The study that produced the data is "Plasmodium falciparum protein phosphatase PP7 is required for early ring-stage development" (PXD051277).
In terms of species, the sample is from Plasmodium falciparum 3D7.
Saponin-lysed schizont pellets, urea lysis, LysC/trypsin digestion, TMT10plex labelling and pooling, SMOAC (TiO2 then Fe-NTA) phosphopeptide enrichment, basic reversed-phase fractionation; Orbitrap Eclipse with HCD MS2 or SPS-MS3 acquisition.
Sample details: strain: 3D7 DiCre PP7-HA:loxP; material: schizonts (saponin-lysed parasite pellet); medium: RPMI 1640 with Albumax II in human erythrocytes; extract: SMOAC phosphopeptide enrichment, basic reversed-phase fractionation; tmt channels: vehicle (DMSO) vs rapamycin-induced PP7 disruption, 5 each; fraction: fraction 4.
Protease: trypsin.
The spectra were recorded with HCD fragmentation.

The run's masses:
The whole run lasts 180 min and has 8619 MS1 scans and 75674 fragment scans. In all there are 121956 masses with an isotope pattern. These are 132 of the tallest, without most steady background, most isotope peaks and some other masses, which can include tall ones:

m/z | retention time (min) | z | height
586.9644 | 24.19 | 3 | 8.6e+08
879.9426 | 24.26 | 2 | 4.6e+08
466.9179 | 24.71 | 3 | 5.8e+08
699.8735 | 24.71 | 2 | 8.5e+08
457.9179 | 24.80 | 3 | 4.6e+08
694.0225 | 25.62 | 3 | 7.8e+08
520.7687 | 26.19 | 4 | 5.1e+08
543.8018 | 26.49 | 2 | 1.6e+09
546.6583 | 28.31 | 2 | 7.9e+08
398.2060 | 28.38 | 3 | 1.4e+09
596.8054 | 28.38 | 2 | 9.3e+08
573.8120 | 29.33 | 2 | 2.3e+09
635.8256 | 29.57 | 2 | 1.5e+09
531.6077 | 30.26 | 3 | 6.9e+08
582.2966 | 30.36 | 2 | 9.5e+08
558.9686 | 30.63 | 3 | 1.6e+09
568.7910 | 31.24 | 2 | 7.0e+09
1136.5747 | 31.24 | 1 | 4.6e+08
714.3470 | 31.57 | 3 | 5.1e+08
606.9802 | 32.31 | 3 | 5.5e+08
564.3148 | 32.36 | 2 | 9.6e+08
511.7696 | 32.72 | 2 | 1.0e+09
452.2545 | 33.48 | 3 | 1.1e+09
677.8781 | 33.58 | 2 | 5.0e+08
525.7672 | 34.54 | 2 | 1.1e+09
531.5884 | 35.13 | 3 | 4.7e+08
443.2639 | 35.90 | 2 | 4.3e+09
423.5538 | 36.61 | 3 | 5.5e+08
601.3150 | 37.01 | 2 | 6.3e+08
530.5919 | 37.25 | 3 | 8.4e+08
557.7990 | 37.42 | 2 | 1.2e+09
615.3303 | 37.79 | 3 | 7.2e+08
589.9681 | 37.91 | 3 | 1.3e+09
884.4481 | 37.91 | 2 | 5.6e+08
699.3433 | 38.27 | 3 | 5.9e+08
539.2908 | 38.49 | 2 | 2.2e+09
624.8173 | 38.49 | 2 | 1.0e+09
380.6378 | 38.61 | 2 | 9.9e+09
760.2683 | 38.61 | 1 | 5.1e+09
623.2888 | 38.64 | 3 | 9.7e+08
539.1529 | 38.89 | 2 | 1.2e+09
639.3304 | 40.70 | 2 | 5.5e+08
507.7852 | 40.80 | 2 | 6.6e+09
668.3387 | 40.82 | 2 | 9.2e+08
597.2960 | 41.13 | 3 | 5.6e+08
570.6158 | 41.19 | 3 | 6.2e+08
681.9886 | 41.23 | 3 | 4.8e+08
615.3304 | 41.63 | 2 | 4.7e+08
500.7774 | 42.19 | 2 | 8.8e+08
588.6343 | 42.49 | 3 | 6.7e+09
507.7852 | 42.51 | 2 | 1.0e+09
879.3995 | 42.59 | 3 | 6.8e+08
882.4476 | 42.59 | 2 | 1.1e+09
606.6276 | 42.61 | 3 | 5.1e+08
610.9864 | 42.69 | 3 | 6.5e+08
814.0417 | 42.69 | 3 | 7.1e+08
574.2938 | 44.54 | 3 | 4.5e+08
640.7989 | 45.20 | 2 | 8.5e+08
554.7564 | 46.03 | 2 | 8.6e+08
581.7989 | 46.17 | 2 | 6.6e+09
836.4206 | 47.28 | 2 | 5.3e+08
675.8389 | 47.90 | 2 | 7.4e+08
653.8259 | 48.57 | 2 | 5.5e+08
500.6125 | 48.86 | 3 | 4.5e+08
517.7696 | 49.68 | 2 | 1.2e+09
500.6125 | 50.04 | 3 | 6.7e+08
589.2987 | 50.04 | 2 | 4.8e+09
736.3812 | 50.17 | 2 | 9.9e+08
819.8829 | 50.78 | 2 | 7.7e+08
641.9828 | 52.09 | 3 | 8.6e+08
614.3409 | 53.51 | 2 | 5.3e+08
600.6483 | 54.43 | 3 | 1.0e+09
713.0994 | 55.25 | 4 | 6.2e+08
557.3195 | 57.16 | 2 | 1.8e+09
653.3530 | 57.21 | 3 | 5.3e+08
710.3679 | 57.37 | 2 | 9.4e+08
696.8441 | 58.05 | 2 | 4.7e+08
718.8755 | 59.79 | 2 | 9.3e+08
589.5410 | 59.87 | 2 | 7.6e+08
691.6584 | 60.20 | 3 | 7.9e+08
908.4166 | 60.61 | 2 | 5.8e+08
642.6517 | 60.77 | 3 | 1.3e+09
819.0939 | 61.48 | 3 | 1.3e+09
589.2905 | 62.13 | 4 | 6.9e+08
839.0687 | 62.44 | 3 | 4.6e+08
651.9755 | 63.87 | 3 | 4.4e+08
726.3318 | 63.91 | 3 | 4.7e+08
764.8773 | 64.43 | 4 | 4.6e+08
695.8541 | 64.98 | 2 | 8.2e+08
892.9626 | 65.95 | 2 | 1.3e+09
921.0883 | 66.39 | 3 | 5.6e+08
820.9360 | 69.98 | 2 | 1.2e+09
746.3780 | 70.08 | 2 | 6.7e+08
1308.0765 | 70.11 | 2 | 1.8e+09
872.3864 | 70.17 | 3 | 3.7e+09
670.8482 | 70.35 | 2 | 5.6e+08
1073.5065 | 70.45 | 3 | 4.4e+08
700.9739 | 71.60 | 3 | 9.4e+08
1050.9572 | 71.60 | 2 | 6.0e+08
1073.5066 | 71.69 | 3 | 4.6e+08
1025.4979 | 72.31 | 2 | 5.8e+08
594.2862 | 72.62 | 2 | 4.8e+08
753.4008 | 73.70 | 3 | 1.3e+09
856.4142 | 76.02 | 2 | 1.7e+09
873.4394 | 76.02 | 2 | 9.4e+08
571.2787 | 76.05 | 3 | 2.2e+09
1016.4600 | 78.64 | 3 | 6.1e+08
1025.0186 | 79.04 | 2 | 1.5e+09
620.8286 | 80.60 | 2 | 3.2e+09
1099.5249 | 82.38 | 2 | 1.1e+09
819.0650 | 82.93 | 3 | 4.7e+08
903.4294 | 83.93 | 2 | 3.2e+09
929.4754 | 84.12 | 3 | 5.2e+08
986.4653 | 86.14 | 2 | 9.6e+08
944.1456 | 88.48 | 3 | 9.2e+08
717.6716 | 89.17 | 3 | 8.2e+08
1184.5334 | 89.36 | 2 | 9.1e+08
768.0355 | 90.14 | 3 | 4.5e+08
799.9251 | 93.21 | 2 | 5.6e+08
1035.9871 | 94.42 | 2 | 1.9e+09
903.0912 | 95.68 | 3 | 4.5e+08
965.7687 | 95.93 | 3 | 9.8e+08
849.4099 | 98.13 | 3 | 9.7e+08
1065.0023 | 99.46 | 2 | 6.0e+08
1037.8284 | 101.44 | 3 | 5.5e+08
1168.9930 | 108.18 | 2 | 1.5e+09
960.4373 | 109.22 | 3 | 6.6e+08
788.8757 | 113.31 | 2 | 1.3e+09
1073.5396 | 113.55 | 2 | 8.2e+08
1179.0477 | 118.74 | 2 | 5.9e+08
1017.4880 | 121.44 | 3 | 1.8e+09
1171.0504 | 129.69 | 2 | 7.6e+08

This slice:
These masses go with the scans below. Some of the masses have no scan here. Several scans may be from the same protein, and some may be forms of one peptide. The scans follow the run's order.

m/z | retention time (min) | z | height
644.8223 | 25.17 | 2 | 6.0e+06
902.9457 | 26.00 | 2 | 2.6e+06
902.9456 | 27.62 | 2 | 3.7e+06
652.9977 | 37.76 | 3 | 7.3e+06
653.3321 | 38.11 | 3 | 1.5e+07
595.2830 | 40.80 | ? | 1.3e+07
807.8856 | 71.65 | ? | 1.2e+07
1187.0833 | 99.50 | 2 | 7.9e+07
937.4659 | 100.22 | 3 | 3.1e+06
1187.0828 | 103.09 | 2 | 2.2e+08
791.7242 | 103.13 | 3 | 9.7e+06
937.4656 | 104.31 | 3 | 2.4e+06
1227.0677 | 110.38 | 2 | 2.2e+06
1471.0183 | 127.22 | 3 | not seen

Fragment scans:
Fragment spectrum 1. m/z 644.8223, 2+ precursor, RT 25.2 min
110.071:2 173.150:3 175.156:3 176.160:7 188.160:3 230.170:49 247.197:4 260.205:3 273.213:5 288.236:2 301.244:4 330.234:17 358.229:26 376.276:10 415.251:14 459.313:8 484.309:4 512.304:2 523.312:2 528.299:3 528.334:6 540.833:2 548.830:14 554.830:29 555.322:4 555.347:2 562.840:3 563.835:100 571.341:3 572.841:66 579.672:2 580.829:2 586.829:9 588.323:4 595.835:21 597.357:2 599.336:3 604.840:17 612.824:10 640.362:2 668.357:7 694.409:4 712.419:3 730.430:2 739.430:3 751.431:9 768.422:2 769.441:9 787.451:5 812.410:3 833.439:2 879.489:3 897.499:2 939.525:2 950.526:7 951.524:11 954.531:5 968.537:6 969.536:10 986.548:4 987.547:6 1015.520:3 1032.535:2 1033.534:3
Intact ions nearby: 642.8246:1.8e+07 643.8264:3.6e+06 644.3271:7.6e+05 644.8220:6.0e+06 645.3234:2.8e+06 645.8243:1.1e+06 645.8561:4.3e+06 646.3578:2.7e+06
Candidates:
  [TMT6plex]-QGPSS[Phospho]M[Oxidation]K[TMT6plex]: strong, 90%
  [TMT6plex]-QGPS[Phospho]SM[Oxidation]K[TMT6plex]: very weak, 5%
Assigned peaks for the leading candidate: 230.170 is whole tag, 358.229 is b1, 595.835 is precursor-H3PO4++, 330.234 is a1, 415.251 is b2, 612.824 is precursor-CH4SO++, 376.276 is y1, 459.313 is y2-CH4SO, 668.357 is b5-H3PO4, 484.309 is a3, 599.336 is b4, 571.341 is a4, 523.312 is y2, 833.439 is y6-H3PO4, 512.304 is b3

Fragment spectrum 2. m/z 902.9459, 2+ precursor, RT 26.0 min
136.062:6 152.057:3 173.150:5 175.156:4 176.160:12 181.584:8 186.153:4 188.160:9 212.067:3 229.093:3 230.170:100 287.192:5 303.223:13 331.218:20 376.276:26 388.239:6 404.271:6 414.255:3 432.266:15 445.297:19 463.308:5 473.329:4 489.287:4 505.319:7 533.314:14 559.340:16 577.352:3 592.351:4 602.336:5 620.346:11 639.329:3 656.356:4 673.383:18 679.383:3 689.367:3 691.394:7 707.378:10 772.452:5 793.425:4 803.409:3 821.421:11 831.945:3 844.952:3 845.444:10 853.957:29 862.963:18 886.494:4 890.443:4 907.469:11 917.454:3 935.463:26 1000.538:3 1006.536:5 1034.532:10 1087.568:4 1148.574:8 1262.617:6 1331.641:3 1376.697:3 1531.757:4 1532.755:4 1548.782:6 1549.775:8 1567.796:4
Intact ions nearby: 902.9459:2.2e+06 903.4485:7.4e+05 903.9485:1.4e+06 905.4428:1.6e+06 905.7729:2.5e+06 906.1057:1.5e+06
Candidates:
  [TMT6plex]-TTTSSNNVNNS[Phospho]K[TMT6plex]: very strong, 99%
Assigned peaks: 230.170 is whole tag, 853.957 is precursor-H3PO4++, 376.276 is y1, 935.463 is b7, 331.218 is b1, 445.297 is y2-H3PO4, 673.383 is y4-H3PO4, 559.340 is y3-H3PO4, 432.266 is b2, 533.314 is b3, 303.223 is a1, 620.346 is b4, 821.421 is b6, 907.469 is a7, 707.378 is b5, 1034.532 is b8, 1148.574 is b9, 505.319 is a3, 404.271 is a2, 1262.617 is b10, 1006.536 is a8, 772.452 is y5-H3PO4, 602.336 is b4-H2O, 592.351 is a4, 1087.568 is y8-H3PO4, 886.494 is y6-H3PO4, 793.425 is a6, 1376.697 is y11-H3PO4, 679.383 is a5, 689.367 is b5-H2O, 1000.538 is y7-H3PO4, 917.454 is b7-H2O, 803.409 is b6-H2O, 414.255 is b2-H2O, 1331.641 is b11-H3PO4, 229.093 is internal NN

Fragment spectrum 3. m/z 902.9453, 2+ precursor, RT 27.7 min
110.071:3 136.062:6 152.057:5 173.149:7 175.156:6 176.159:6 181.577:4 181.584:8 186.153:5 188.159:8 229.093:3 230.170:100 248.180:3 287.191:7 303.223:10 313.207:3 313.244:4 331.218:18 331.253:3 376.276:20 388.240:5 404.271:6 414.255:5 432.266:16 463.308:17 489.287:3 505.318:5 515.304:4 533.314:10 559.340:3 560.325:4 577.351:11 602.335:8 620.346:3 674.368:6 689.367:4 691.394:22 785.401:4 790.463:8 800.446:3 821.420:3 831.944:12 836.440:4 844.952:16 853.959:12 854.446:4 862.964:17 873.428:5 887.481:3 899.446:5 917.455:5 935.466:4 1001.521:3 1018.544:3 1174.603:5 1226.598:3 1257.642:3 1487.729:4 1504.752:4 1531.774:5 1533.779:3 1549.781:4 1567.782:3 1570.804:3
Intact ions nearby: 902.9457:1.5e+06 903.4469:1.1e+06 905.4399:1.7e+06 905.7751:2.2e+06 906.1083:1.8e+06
Same precursor as scan 2, but 2 min later. A modification may sit on another residue here, which would move the fragments between the two sites. The peaks in common include scan 2's b1, b2, b3, b4 and y1.
Candidates:
  [TMT6plex]-TTTSS[Phospho]NNVNNSK[TMT6plex]: strong, 90%
  [TMT6plex]-TTTS[Phospho]SNNVNNSK[TMT6plex]: very weak, 10%
Assigned peaks for the leading candidate: 230.170 is whole tag, 691.394 is y4, 376.276 is y1, 331.218 is b1, 463.308 is y2, 432.266 is b2, 853.959 is precursor-H3PO4++, 577.351 is y3, 303.223 is a1, 533.314 is b3, 790.463 is y5, 602.335 is b4-H2O, 404.271 is a2, 674.368 is y4-NH3, 917.455 is b7-H3PO4, 1174.603 is y9-H3PO4, 414.255 is b2-H2O, 505.318 is a3, 560.325 is y3-NH3, 515.304 is b3-H2O, 689.367 is b5-H3PO4, 620.346 is b4, 229.093 is internal NN, 887.481 is y6-NH3, 1018.544 is y7, 1001.521 is y7-NH3, 559.340 is y3-H2O

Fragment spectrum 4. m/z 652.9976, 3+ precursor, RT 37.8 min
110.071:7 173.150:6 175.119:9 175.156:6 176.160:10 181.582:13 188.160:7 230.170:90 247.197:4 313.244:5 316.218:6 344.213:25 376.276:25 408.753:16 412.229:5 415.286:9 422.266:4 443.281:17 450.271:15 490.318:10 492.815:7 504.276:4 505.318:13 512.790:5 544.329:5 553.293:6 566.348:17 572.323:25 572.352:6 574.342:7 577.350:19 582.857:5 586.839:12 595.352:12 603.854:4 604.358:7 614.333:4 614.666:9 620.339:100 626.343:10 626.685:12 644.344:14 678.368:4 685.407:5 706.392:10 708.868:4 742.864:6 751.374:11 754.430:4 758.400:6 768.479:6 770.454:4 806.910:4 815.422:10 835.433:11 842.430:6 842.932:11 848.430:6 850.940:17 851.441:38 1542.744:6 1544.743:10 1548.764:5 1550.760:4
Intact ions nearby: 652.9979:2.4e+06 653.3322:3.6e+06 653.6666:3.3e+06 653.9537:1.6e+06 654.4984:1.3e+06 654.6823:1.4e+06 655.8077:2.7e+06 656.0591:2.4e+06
Candidates:
  [TMT6plex]-NVELS[Phospho]NREESNK[TMT6plex]: very strong, 99%
Assigned peaks: 620.339 is precursor-H3PO4+++, 230.170 is whole tag, 376.276 is y1, 572.323 is b3, 344.213 is b1, 577.350 is y3, 443.281 is b2, 644.344 is y9-H3PO4++, 835.433 is y5, 490.318 is y2, 706.392 is y4, 415.286 is a2, 553.293 is y7++, 758.400 is y11-H3PO4++, 316.218 is a1, 544.329 is a3, 512.790 is b7-H3PO4++, 685.407 is b4, 708.868 is y10-H3PO4++, 754.430 is b5-H3PO4

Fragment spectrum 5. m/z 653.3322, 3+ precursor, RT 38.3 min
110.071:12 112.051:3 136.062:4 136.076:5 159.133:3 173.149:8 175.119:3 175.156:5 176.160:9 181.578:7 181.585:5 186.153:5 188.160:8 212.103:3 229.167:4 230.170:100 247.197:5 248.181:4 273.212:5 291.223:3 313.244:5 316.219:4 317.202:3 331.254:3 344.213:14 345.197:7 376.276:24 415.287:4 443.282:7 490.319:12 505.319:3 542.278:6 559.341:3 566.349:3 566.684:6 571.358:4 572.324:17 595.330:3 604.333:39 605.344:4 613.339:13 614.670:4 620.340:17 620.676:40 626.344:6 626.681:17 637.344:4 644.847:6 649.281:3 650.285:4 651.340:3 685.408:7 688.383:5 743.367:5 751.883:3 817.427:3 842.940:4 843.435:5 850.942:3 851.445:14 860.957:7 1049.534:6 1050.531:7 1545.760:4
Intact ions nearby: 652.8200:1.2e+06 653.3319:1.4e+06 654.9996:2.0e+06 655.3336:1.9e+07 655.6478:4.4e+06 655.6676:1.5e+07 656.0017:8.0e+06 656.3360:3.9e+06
Candidates:
  [TMT6plex]-NVELSNREES[Phospho]NK[TMT6plex] selected as M+1: strong, 90%
  [TMT6plex]-NVELS[Phospho]NREESNK[TMT6plex] selected as M+1: very weak, 5%
Assigned peaks for the leading candidate: 230.170 is whole tag, 620.676 is precursor-H3PO4+++ isotope, 376.276 is y1, 620.340 is precursor-H3PO4+++, 572.324 is b3, 344.213 is b1, 490.319 is y2, 443.282 is b2, 685.408 is b4, 688.383 is y4-H3PO4, 316.219 is a1, 415.287 is a2, 817.427 is y5-H3PO4, 559.341 is y3-H3PO4

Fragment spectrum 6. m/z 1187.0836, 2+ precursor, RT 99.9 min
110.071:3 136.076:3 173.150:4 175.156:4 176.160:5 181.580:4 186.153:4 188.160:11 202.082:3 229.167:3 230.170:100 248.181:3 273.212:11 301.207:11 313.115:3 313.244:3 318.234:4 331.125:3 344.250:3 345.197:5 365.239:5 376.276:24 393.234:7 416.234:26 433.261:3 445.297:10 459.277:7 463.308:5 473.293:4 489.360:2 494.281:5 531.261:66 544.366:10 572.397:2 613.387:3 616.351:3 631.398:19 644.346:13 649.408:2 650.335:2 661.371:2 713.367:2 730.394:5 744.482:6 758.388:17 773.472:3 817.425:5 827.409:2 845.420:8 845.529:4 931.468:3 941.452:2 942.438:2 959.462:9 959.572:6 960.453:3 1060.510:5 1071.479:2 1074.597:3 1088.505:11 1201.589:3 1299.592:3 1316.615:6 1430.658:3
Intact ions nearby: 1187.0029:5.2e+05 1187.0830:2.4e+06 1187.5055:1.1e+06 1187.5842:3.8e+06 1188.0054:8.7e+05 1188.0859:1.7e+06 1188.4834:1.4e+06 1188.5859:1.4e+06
Candidates:
  [TMT6plex]-ADDLNSNELDNTLSVS[Phospho]K[TMT6plex]: weak, 55%
  [TMT6plex]-ADDLNSNELDNTLS[Phospho]VSK[TMT6plex]: weak, 40%
Assigned peaks for the leading candidate: 230.170 is whole tag, 531.261 is b3, 416.234 is b2, 376.276 is y1, 631.398 is y4-H3PO4, 758.388 is b5, 644.346 is b4, 273.212 is a1, 301.207 is b1, 1088.505 is b8, 445.297 is y2-H3PO4, 544.366 is y3-H3PO4, 959.462 is b7, 845.420 is b6, 1316.615 is b10, 959.572 is y7-H3PO4, 744.482 is y5-H3PO4, 817.425 is a6, 730.394 is a5, 1060.510 is a8, 845.529 is y6-H3PO4, 931.468 is a7, 1201.589 is b9, 616.351 is a4, 331.125 is internal SNE, 1074.597 is y8-H3PO4, 1430.658 is b11, 202.082 is internal NS, 1299.592 is b10-NH3, 313.115 is internal SNE-H2O, 941.452 is b7-H2O, 1071.479 is b8-NH3, 942.438 is b7-NH3, 827.409 is b6-H2O

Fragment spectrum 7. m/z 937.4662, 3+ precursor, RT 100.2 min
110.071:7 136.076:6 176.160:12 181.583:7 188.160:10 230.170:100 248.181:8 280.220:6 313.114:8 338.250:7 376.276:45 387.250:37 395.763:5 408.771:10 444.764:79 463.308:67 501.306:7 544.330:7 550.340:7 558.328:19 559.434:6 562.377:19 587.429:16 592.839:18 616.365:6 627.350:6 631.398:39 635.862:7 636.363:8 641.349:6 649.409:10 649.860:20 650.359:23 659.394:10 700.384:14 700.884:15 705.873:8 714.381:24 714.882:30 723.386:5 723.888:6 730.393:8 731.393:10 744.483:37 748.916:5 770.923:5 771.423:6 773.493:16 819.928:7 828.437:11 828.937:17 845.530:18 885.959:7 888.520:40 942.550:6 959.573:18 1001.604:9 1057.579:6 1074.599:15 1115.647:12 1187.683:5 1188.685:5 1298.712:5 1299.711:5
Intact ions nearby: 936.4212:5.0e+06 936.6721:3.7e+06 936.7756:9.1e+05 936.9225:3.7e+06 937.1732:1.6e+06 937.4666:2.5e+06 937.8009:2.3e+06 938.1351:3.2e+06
Candidates:
  [TMT6plex]-K[TMT6plex]ADDLNS[Phospho]NELDNTLS[Phospho]VSK[TMT6plex]: strong, 95%
Assigned peaks: 230.170 is whole tag, 444.764 is b4++, 463.308 is y2, 376.276 is y1, 888.520 is b4, 631.398 is y4-H3PO4, 387.250 is b3++, 744.483 is y5-H3PO4, 714.882 is b9-H3PO4++ isotope, 714.381 is b9-H3PO4++, 650.359 is b8-H3PO4++ isotope, 649.860 is b8-H3PO4++, 562.377 is y3, 558.328 is b6++, 592.839 is b7-H3PO4++, 959.573 is y7-H3PO4, 845.530 is y6-H3PO4, 828.937 is b11-H3PO4++ isotope, 773.493 is b3, 587.429 is b1, 1074.599 is y8-H3PO4, 1115.647 is b6, 828.437 is b11-H3PO4++, 1001.604 is b5, 501.306 is b5++, 559.434 is a1, 771.423 is b10-H3PO4++ isotope, 1188.685 is y9-H3PO4 isotope, 1299.711 is b8-H3PO4 isotope, 770.923 is b10-H3PO4++, 1298.712 is b8-H3PO4, 1187.683 is y9-H3PO4

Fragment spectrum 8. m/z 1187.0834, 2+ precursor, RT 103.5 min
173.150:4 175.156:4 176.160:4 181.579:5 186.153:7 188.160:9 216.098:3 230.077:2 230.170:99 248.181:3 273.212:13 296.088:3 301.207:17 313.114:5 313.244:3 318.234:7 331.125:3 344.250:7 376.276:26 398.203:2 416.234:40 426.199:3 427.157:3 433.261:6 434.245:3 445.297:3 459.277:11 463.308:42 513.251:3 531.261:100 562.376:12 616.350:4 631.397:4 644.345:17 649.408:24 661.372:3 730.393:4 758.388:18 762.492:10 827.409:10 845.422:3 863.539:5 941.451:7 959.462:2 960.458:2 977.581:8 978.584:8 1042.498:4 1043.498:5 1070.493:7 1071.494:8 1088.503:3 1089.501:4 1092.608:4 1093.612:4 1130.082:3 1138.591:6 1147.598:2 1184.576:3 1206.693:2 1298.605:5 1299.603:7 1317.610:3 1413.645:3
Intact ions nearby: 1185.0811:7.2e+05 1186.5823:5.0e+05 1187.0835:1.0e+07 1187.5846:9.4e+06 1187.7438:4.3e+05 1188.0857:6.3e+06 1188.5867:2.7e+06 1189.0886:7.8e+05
Relative to scan 7, the neutral mass is about 437.22 Da lighter. The peaks in common include scan 7's y1, y2 and y3.
Candidates:
  [TMT6plex]-ADDLNS[Phospho]NELDNTLSVSK[TMT6plex]: very strong, 99%
Assigned peaks: 531.261 is b3, 230.170 is whole tag, 463.308 is y2, 416.234 is b2, 376.276 is y1, 649.408 is y4, 758.388 is b5, 644.345 is b4, 301.207 is b1, 273.212 is a1, 562.376 is y3, 827.409 is b6-H3PO4, 762.492 is y5, 978.584 is y7 isotope, 977.581 is y7, 1071.494 is b8-H3PO4 isotope, 941.451 is b7-H3PO4, 1070.493 is b8-H3PO4, 1299.603 is b10-H3PO4 isotope, 1298.605 is b10-H3PO4, 313.114 is internal DNT-H2O, 863.539 is y6, 730.393 is a5, 1093.612 is y8 isotope, 616.350 is a4, 631.397 is y4-H2O, 1092.608 is y8, 513.251 is b3-H2O, 331.125 is internal DNT, 445.297 is y2-H2O, 216.098 is internal NT, 230.077 is internal DN

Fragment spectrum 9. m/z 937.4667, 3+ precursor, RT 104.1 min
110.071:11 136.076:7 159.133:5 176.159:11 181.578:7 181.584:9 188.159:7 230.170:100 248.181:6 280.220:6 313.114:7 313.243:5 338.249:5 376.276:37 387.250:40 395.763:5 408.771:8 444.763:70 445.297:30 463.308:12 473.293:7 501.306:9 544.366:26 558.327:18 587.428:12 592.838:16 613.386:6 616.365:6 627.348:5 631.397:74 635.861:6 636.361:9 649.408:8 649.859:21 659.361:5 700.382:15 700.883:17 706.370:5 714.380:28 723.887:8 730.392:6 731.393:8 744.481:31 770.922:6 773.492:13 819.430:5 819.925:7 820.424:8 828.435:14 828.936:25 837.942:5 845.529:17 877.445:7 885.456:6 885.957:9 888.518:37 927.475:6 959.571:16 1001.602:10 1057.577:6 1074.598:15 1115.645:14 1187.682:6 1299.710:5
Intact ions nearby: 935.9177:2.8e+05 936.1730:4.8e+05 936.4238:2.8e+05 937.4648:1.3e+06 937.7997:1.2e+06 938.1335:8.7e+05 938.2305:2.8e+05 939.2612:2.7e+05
The same precursor as scan 7, but 4 min later. A modification may sit on another residue here, which would move the fragments between the two sites. Shared peaks include scan 7's b3++, b4, b4++, b5, b5++, b6, b6++ and y1.
Candidates:
  [TMT6plex]-K[TMT6plex]ADDLNS[Phospho]NELDNTLSVS[Phospho]K[TMT6plex]: moderate, 70%
  [TMT6plex]-K[TMT6plex]ADDLNS[Phospho]NELDNTLS[Phospho]VSK[TMT6plex]: very weak, 25%
Assigned peaks for the leading candidate: 230.170 is whole tag, 631.397 is y4-H3PO4, 444.763 is b4++, 387.250 is b3++, 888.518 is b4, 376.276 is y1, 744.481 is y5-H3PO4, 445.297 is y2-H3PO4, 714.380 is b9-H3PO4++, 544.366 is y3-H3PO4, 828.936 is b11-H3PO4++ isotope, 649.859 is b8-H3PO4++, 558.327 is b6++, 845.529 is y6-H3PO4, 592.838 is b7-H3PO4++, 959.571 is y7-H3PO4, 1074.598 is y8-H3PO4, 828.435 is b11-H3PO4++, 1115.645 is b6, 773.492 is b3, 587.428 is b1, 1001.602 is b5, 885.957 is b12-H3PO4++ isotope, 501.306 is b5++, 770.922 is b10-H3PO4++, 885.456 is b12-H3PO4++, 1187.682 is y9-H3PO4

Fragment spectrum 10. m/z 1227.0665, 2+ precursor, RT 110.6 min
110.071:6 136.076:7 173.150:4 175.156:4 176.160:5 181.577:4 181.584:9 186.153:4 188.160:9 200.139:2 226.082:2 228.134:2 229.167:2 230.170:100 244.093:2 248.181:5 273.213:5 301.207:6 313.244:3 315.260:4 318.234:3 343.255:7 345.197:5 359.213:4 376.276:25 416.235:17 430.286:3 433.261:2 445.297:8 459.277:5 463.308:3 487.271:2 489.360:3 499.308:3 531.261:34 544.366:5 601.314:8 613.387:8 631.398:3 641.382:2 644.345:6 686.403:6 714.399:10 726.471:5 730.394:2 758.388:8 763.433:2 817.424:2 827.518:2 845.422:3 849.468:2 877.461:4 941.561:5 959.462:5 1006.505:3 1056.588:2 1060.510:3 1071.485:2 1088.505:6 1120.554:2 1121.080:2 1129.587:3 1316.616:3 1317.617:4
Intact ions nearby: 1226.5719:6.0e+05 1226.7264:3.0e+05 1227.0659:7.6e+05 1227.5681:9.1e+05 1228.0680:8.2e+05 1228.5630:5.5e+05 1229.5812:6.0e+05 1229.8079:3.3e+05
Compared with scan 8, this peptide measures about 79.97 Da heavier. Shared peaks include scan 8's b1, b2, b3, b4, b5 and y1.
Candidates:
  [TMT6plex]-ADDLNSNELDNT[Phospho]LSVS[Phospho]K[TMT6plex]: moderate, 80%
  [TMT6plex]-ADDLNSNELDNT[Phospho]LS[Phospho]VSK[TMT6plex]: very weak, 15%
  [TMT6plex]-ADDLNSNELDNTLS[Phospho]VS[Phospho]K[TMT6plex]: very weak, 5%
Assigned peaks for the leading candidate: 230.170 is whole tag, 531.261 is b3, 376.276 is y1, 416.235 is b2, 758.388 is b5, 445.297 is y2-H3PO4, 1088.505 is b8, 644.345 is b4, 301.207 is b1, 544.366 is y3-H3PO4, 273.213 is a1, 959.462 is b7, 631.398 is y4-H3PO4, 1316.616 is b10, 1060.510 is a8, 845.422 is b6, 730.394 is a5, 817.424 is a6, 1071.485 is b8-NH3

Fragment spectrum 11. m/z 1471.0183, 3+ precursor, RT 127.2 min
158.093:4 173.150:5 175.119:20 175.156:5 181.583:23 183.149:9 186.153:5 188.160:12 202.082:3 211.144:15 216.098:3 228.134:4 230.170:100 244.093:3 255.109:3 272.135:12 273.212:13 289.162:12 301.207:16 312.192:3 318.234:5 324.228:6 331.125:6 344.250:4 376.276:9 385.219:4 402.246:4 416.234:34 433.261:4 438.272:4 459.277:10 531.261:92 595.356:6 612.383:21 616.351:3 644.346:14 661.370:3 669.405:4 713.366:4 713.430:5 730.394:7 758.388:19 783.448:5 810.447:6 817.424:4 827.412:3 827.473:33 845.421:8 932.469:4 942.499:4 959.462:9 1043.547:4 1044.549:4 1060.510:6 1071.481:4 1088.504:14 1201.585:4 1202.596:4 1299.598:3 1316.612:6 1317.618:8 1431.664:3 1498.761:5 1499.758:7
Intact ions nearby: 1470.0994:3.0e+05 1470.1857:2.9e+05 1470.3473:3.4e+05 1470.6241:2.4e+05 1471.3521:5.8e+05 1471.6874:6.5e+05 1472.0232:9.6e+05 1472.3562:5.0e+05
Candidates:
  [TMT6plex]-ADDLNSNELDNTLS[Phospho]VS[Phospho]K[TMT6plex]TFDDNNNLTDNTPLINR: very weak, 25%
  [TMT6plex]-ADDLNSNELDNT[Phospho]LSVS[Phospho]K[TMT6plex]TFDDNNNLTDNTPLINR: very weak, 20%
  [TMT6plex]-ADDLNSNELDNT[Phospho]LS[Phospho]VSK[TMT6plex]TFDDNNNLTDNTPLINR: very weak, 15%
  [TMT6plex]-ADDLNSNELDNTLS[Phospho]VSK[TMT6plex]T[Phospho]FDDNNNLTDNTPLINR: very weak, 15%
Assigned peaks for the leading candidate: 230.170 is whole tag, 531.261 is b3, 416.234 is b2, 827.473 is y7, 612.383 is y5, 175.119 is y1, 758.388 is b5, 301.207 is b1, 211.144 is internal PL, 644.346 is b4, 1088.504 is b8, 273.212 is a1, 272.135 is y2-NH3, 289.162 is y2, 183.149 is internal PL-CO, 959.462 is b7, 1317.618 is b10 isotope, 845.421 is b6, 730.394 is a5, 1499.758 is y13 isotope, 595.356 is y5-NH3, 1316.612 is b10, 810.447 is y7-NH3, 331.125 is internal SNE, 324.228 is internal PLI, 1060.510 is a8, 1498.761 is y13, 713.430 is y6, 228.134 is internal LN, 817.424 is a6, 402.246 is y3, 158.093 is y1-NH3, 942.499 is y8, 1071.481 is b8-NH3, 1202.596 is b9 isotope, 1044.549 is y9 isotope, 1043.547 is y9, 438.272 is internal PLIN, 1201.585 is b9, 385.219 is y3-NH3, 827.412 is b6-H2O, 216.098 is internal NT, 312.192 is internal TPL, 1431.664 is y22-H2O++, 202.082 is internal NS, 1299.598 is b10-NH3, 244.093 is internal NE, 616.351 is a4

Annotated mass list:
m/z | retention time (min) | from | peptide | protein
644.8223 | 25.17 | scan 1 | [TMT6plex]-QGPSS[Phospho]M[Oxidation]K[TMT6plex] (site uncertain) | DNA topoisomerase 2 (Q8ILC8)
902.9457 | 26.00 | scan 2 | [TMT6plex]-TTTSSNNVNNS[Phospho]K[TMT6plex] | DNA topoisomerase 2 (Q8ILC8)
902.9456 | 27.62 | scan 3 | [TMT6plex]-TTTSS[Phospho]NNVNNSK[TMT6plex] (site uncertain) | DNA topoisomerase 2 (Q8ILC8)
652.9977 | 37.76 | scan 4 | [TMT6plex]-NVELS[Phospho]NREESNK[TMT6plex] | DNA topoisomerase 2 (Q8ILC8)
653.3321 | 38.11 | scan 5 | [TMT6plex]-NVELSNREES[Phospho]NK[TMT6plex] selected as M+1 (site uncertain) | DNA topoisomerase 2 (Q8ILC8)
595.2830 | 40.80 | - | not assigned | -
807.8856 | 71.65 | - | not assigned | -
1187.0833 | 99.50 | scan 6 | [TMT6plex]-ADDLNSNELDNTLSVS[Phospho]K[TMT6plex] (site uncertain) | DNA topoisomerase 2 (Q8ILC8)
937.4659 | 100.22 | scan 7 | [TMT6plex]-K[TMT6plex]ADDLNS[Phospho]NELDNTLS[Phospho]VSK[TMT6plex] | DNA topoisomerase 2 (Q8ILC8)
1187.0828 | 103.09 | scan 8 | [TMT6plex]-ADDLNS[Phospho]NELDNTLSVSK[TMT6plex] | DNA topoisomerase 2 (Q8ILC8)
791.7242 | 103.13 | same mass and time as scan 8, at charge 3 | [TMT6plex]-ADDLNS[Phospho]NELDNTLSVSK[TMT6plex] | DNA topoisomerase 2 (Q8ILC8)
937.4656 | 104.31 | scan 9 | [TMT6plex]-K[TMT6plex]ADDLNS[Phospho]NELDNTLSVS[Phospho]K[TMT6plex] (site uncertain) | DNA topoisomerase 2 (Q8ILC8)
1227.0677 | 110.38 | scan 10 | [TMT6plex]-ADDLNSNELDNT[Phospho]LSVS[Phospho]K[TMT6plex] (site uncertain) | DNA topoisomerase 2 (Q8ILC8)
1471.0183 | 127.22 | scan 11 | [TMT6plex]-ADDLNSNELDNTLS[Phospho]VS[Phospho]K[TMT6plex]TFDDNNNLTDNTPLINR (only a guess) | DNA topoisomerase 2 (Q8ILC8), if the peptide is right

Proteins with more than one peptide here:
- Scans 1, 2, 3, 4, 5, 6, 7, 8, 9 and 10: 5 peptides of DNA topoisomerase 2 (PF3D7_1433500, Q8ILC8). These scans cover residues 1202-1213, 1220-1226, 1266-1277 and 1282-1299 of its 1472 residues. Scan 11 may belong here too.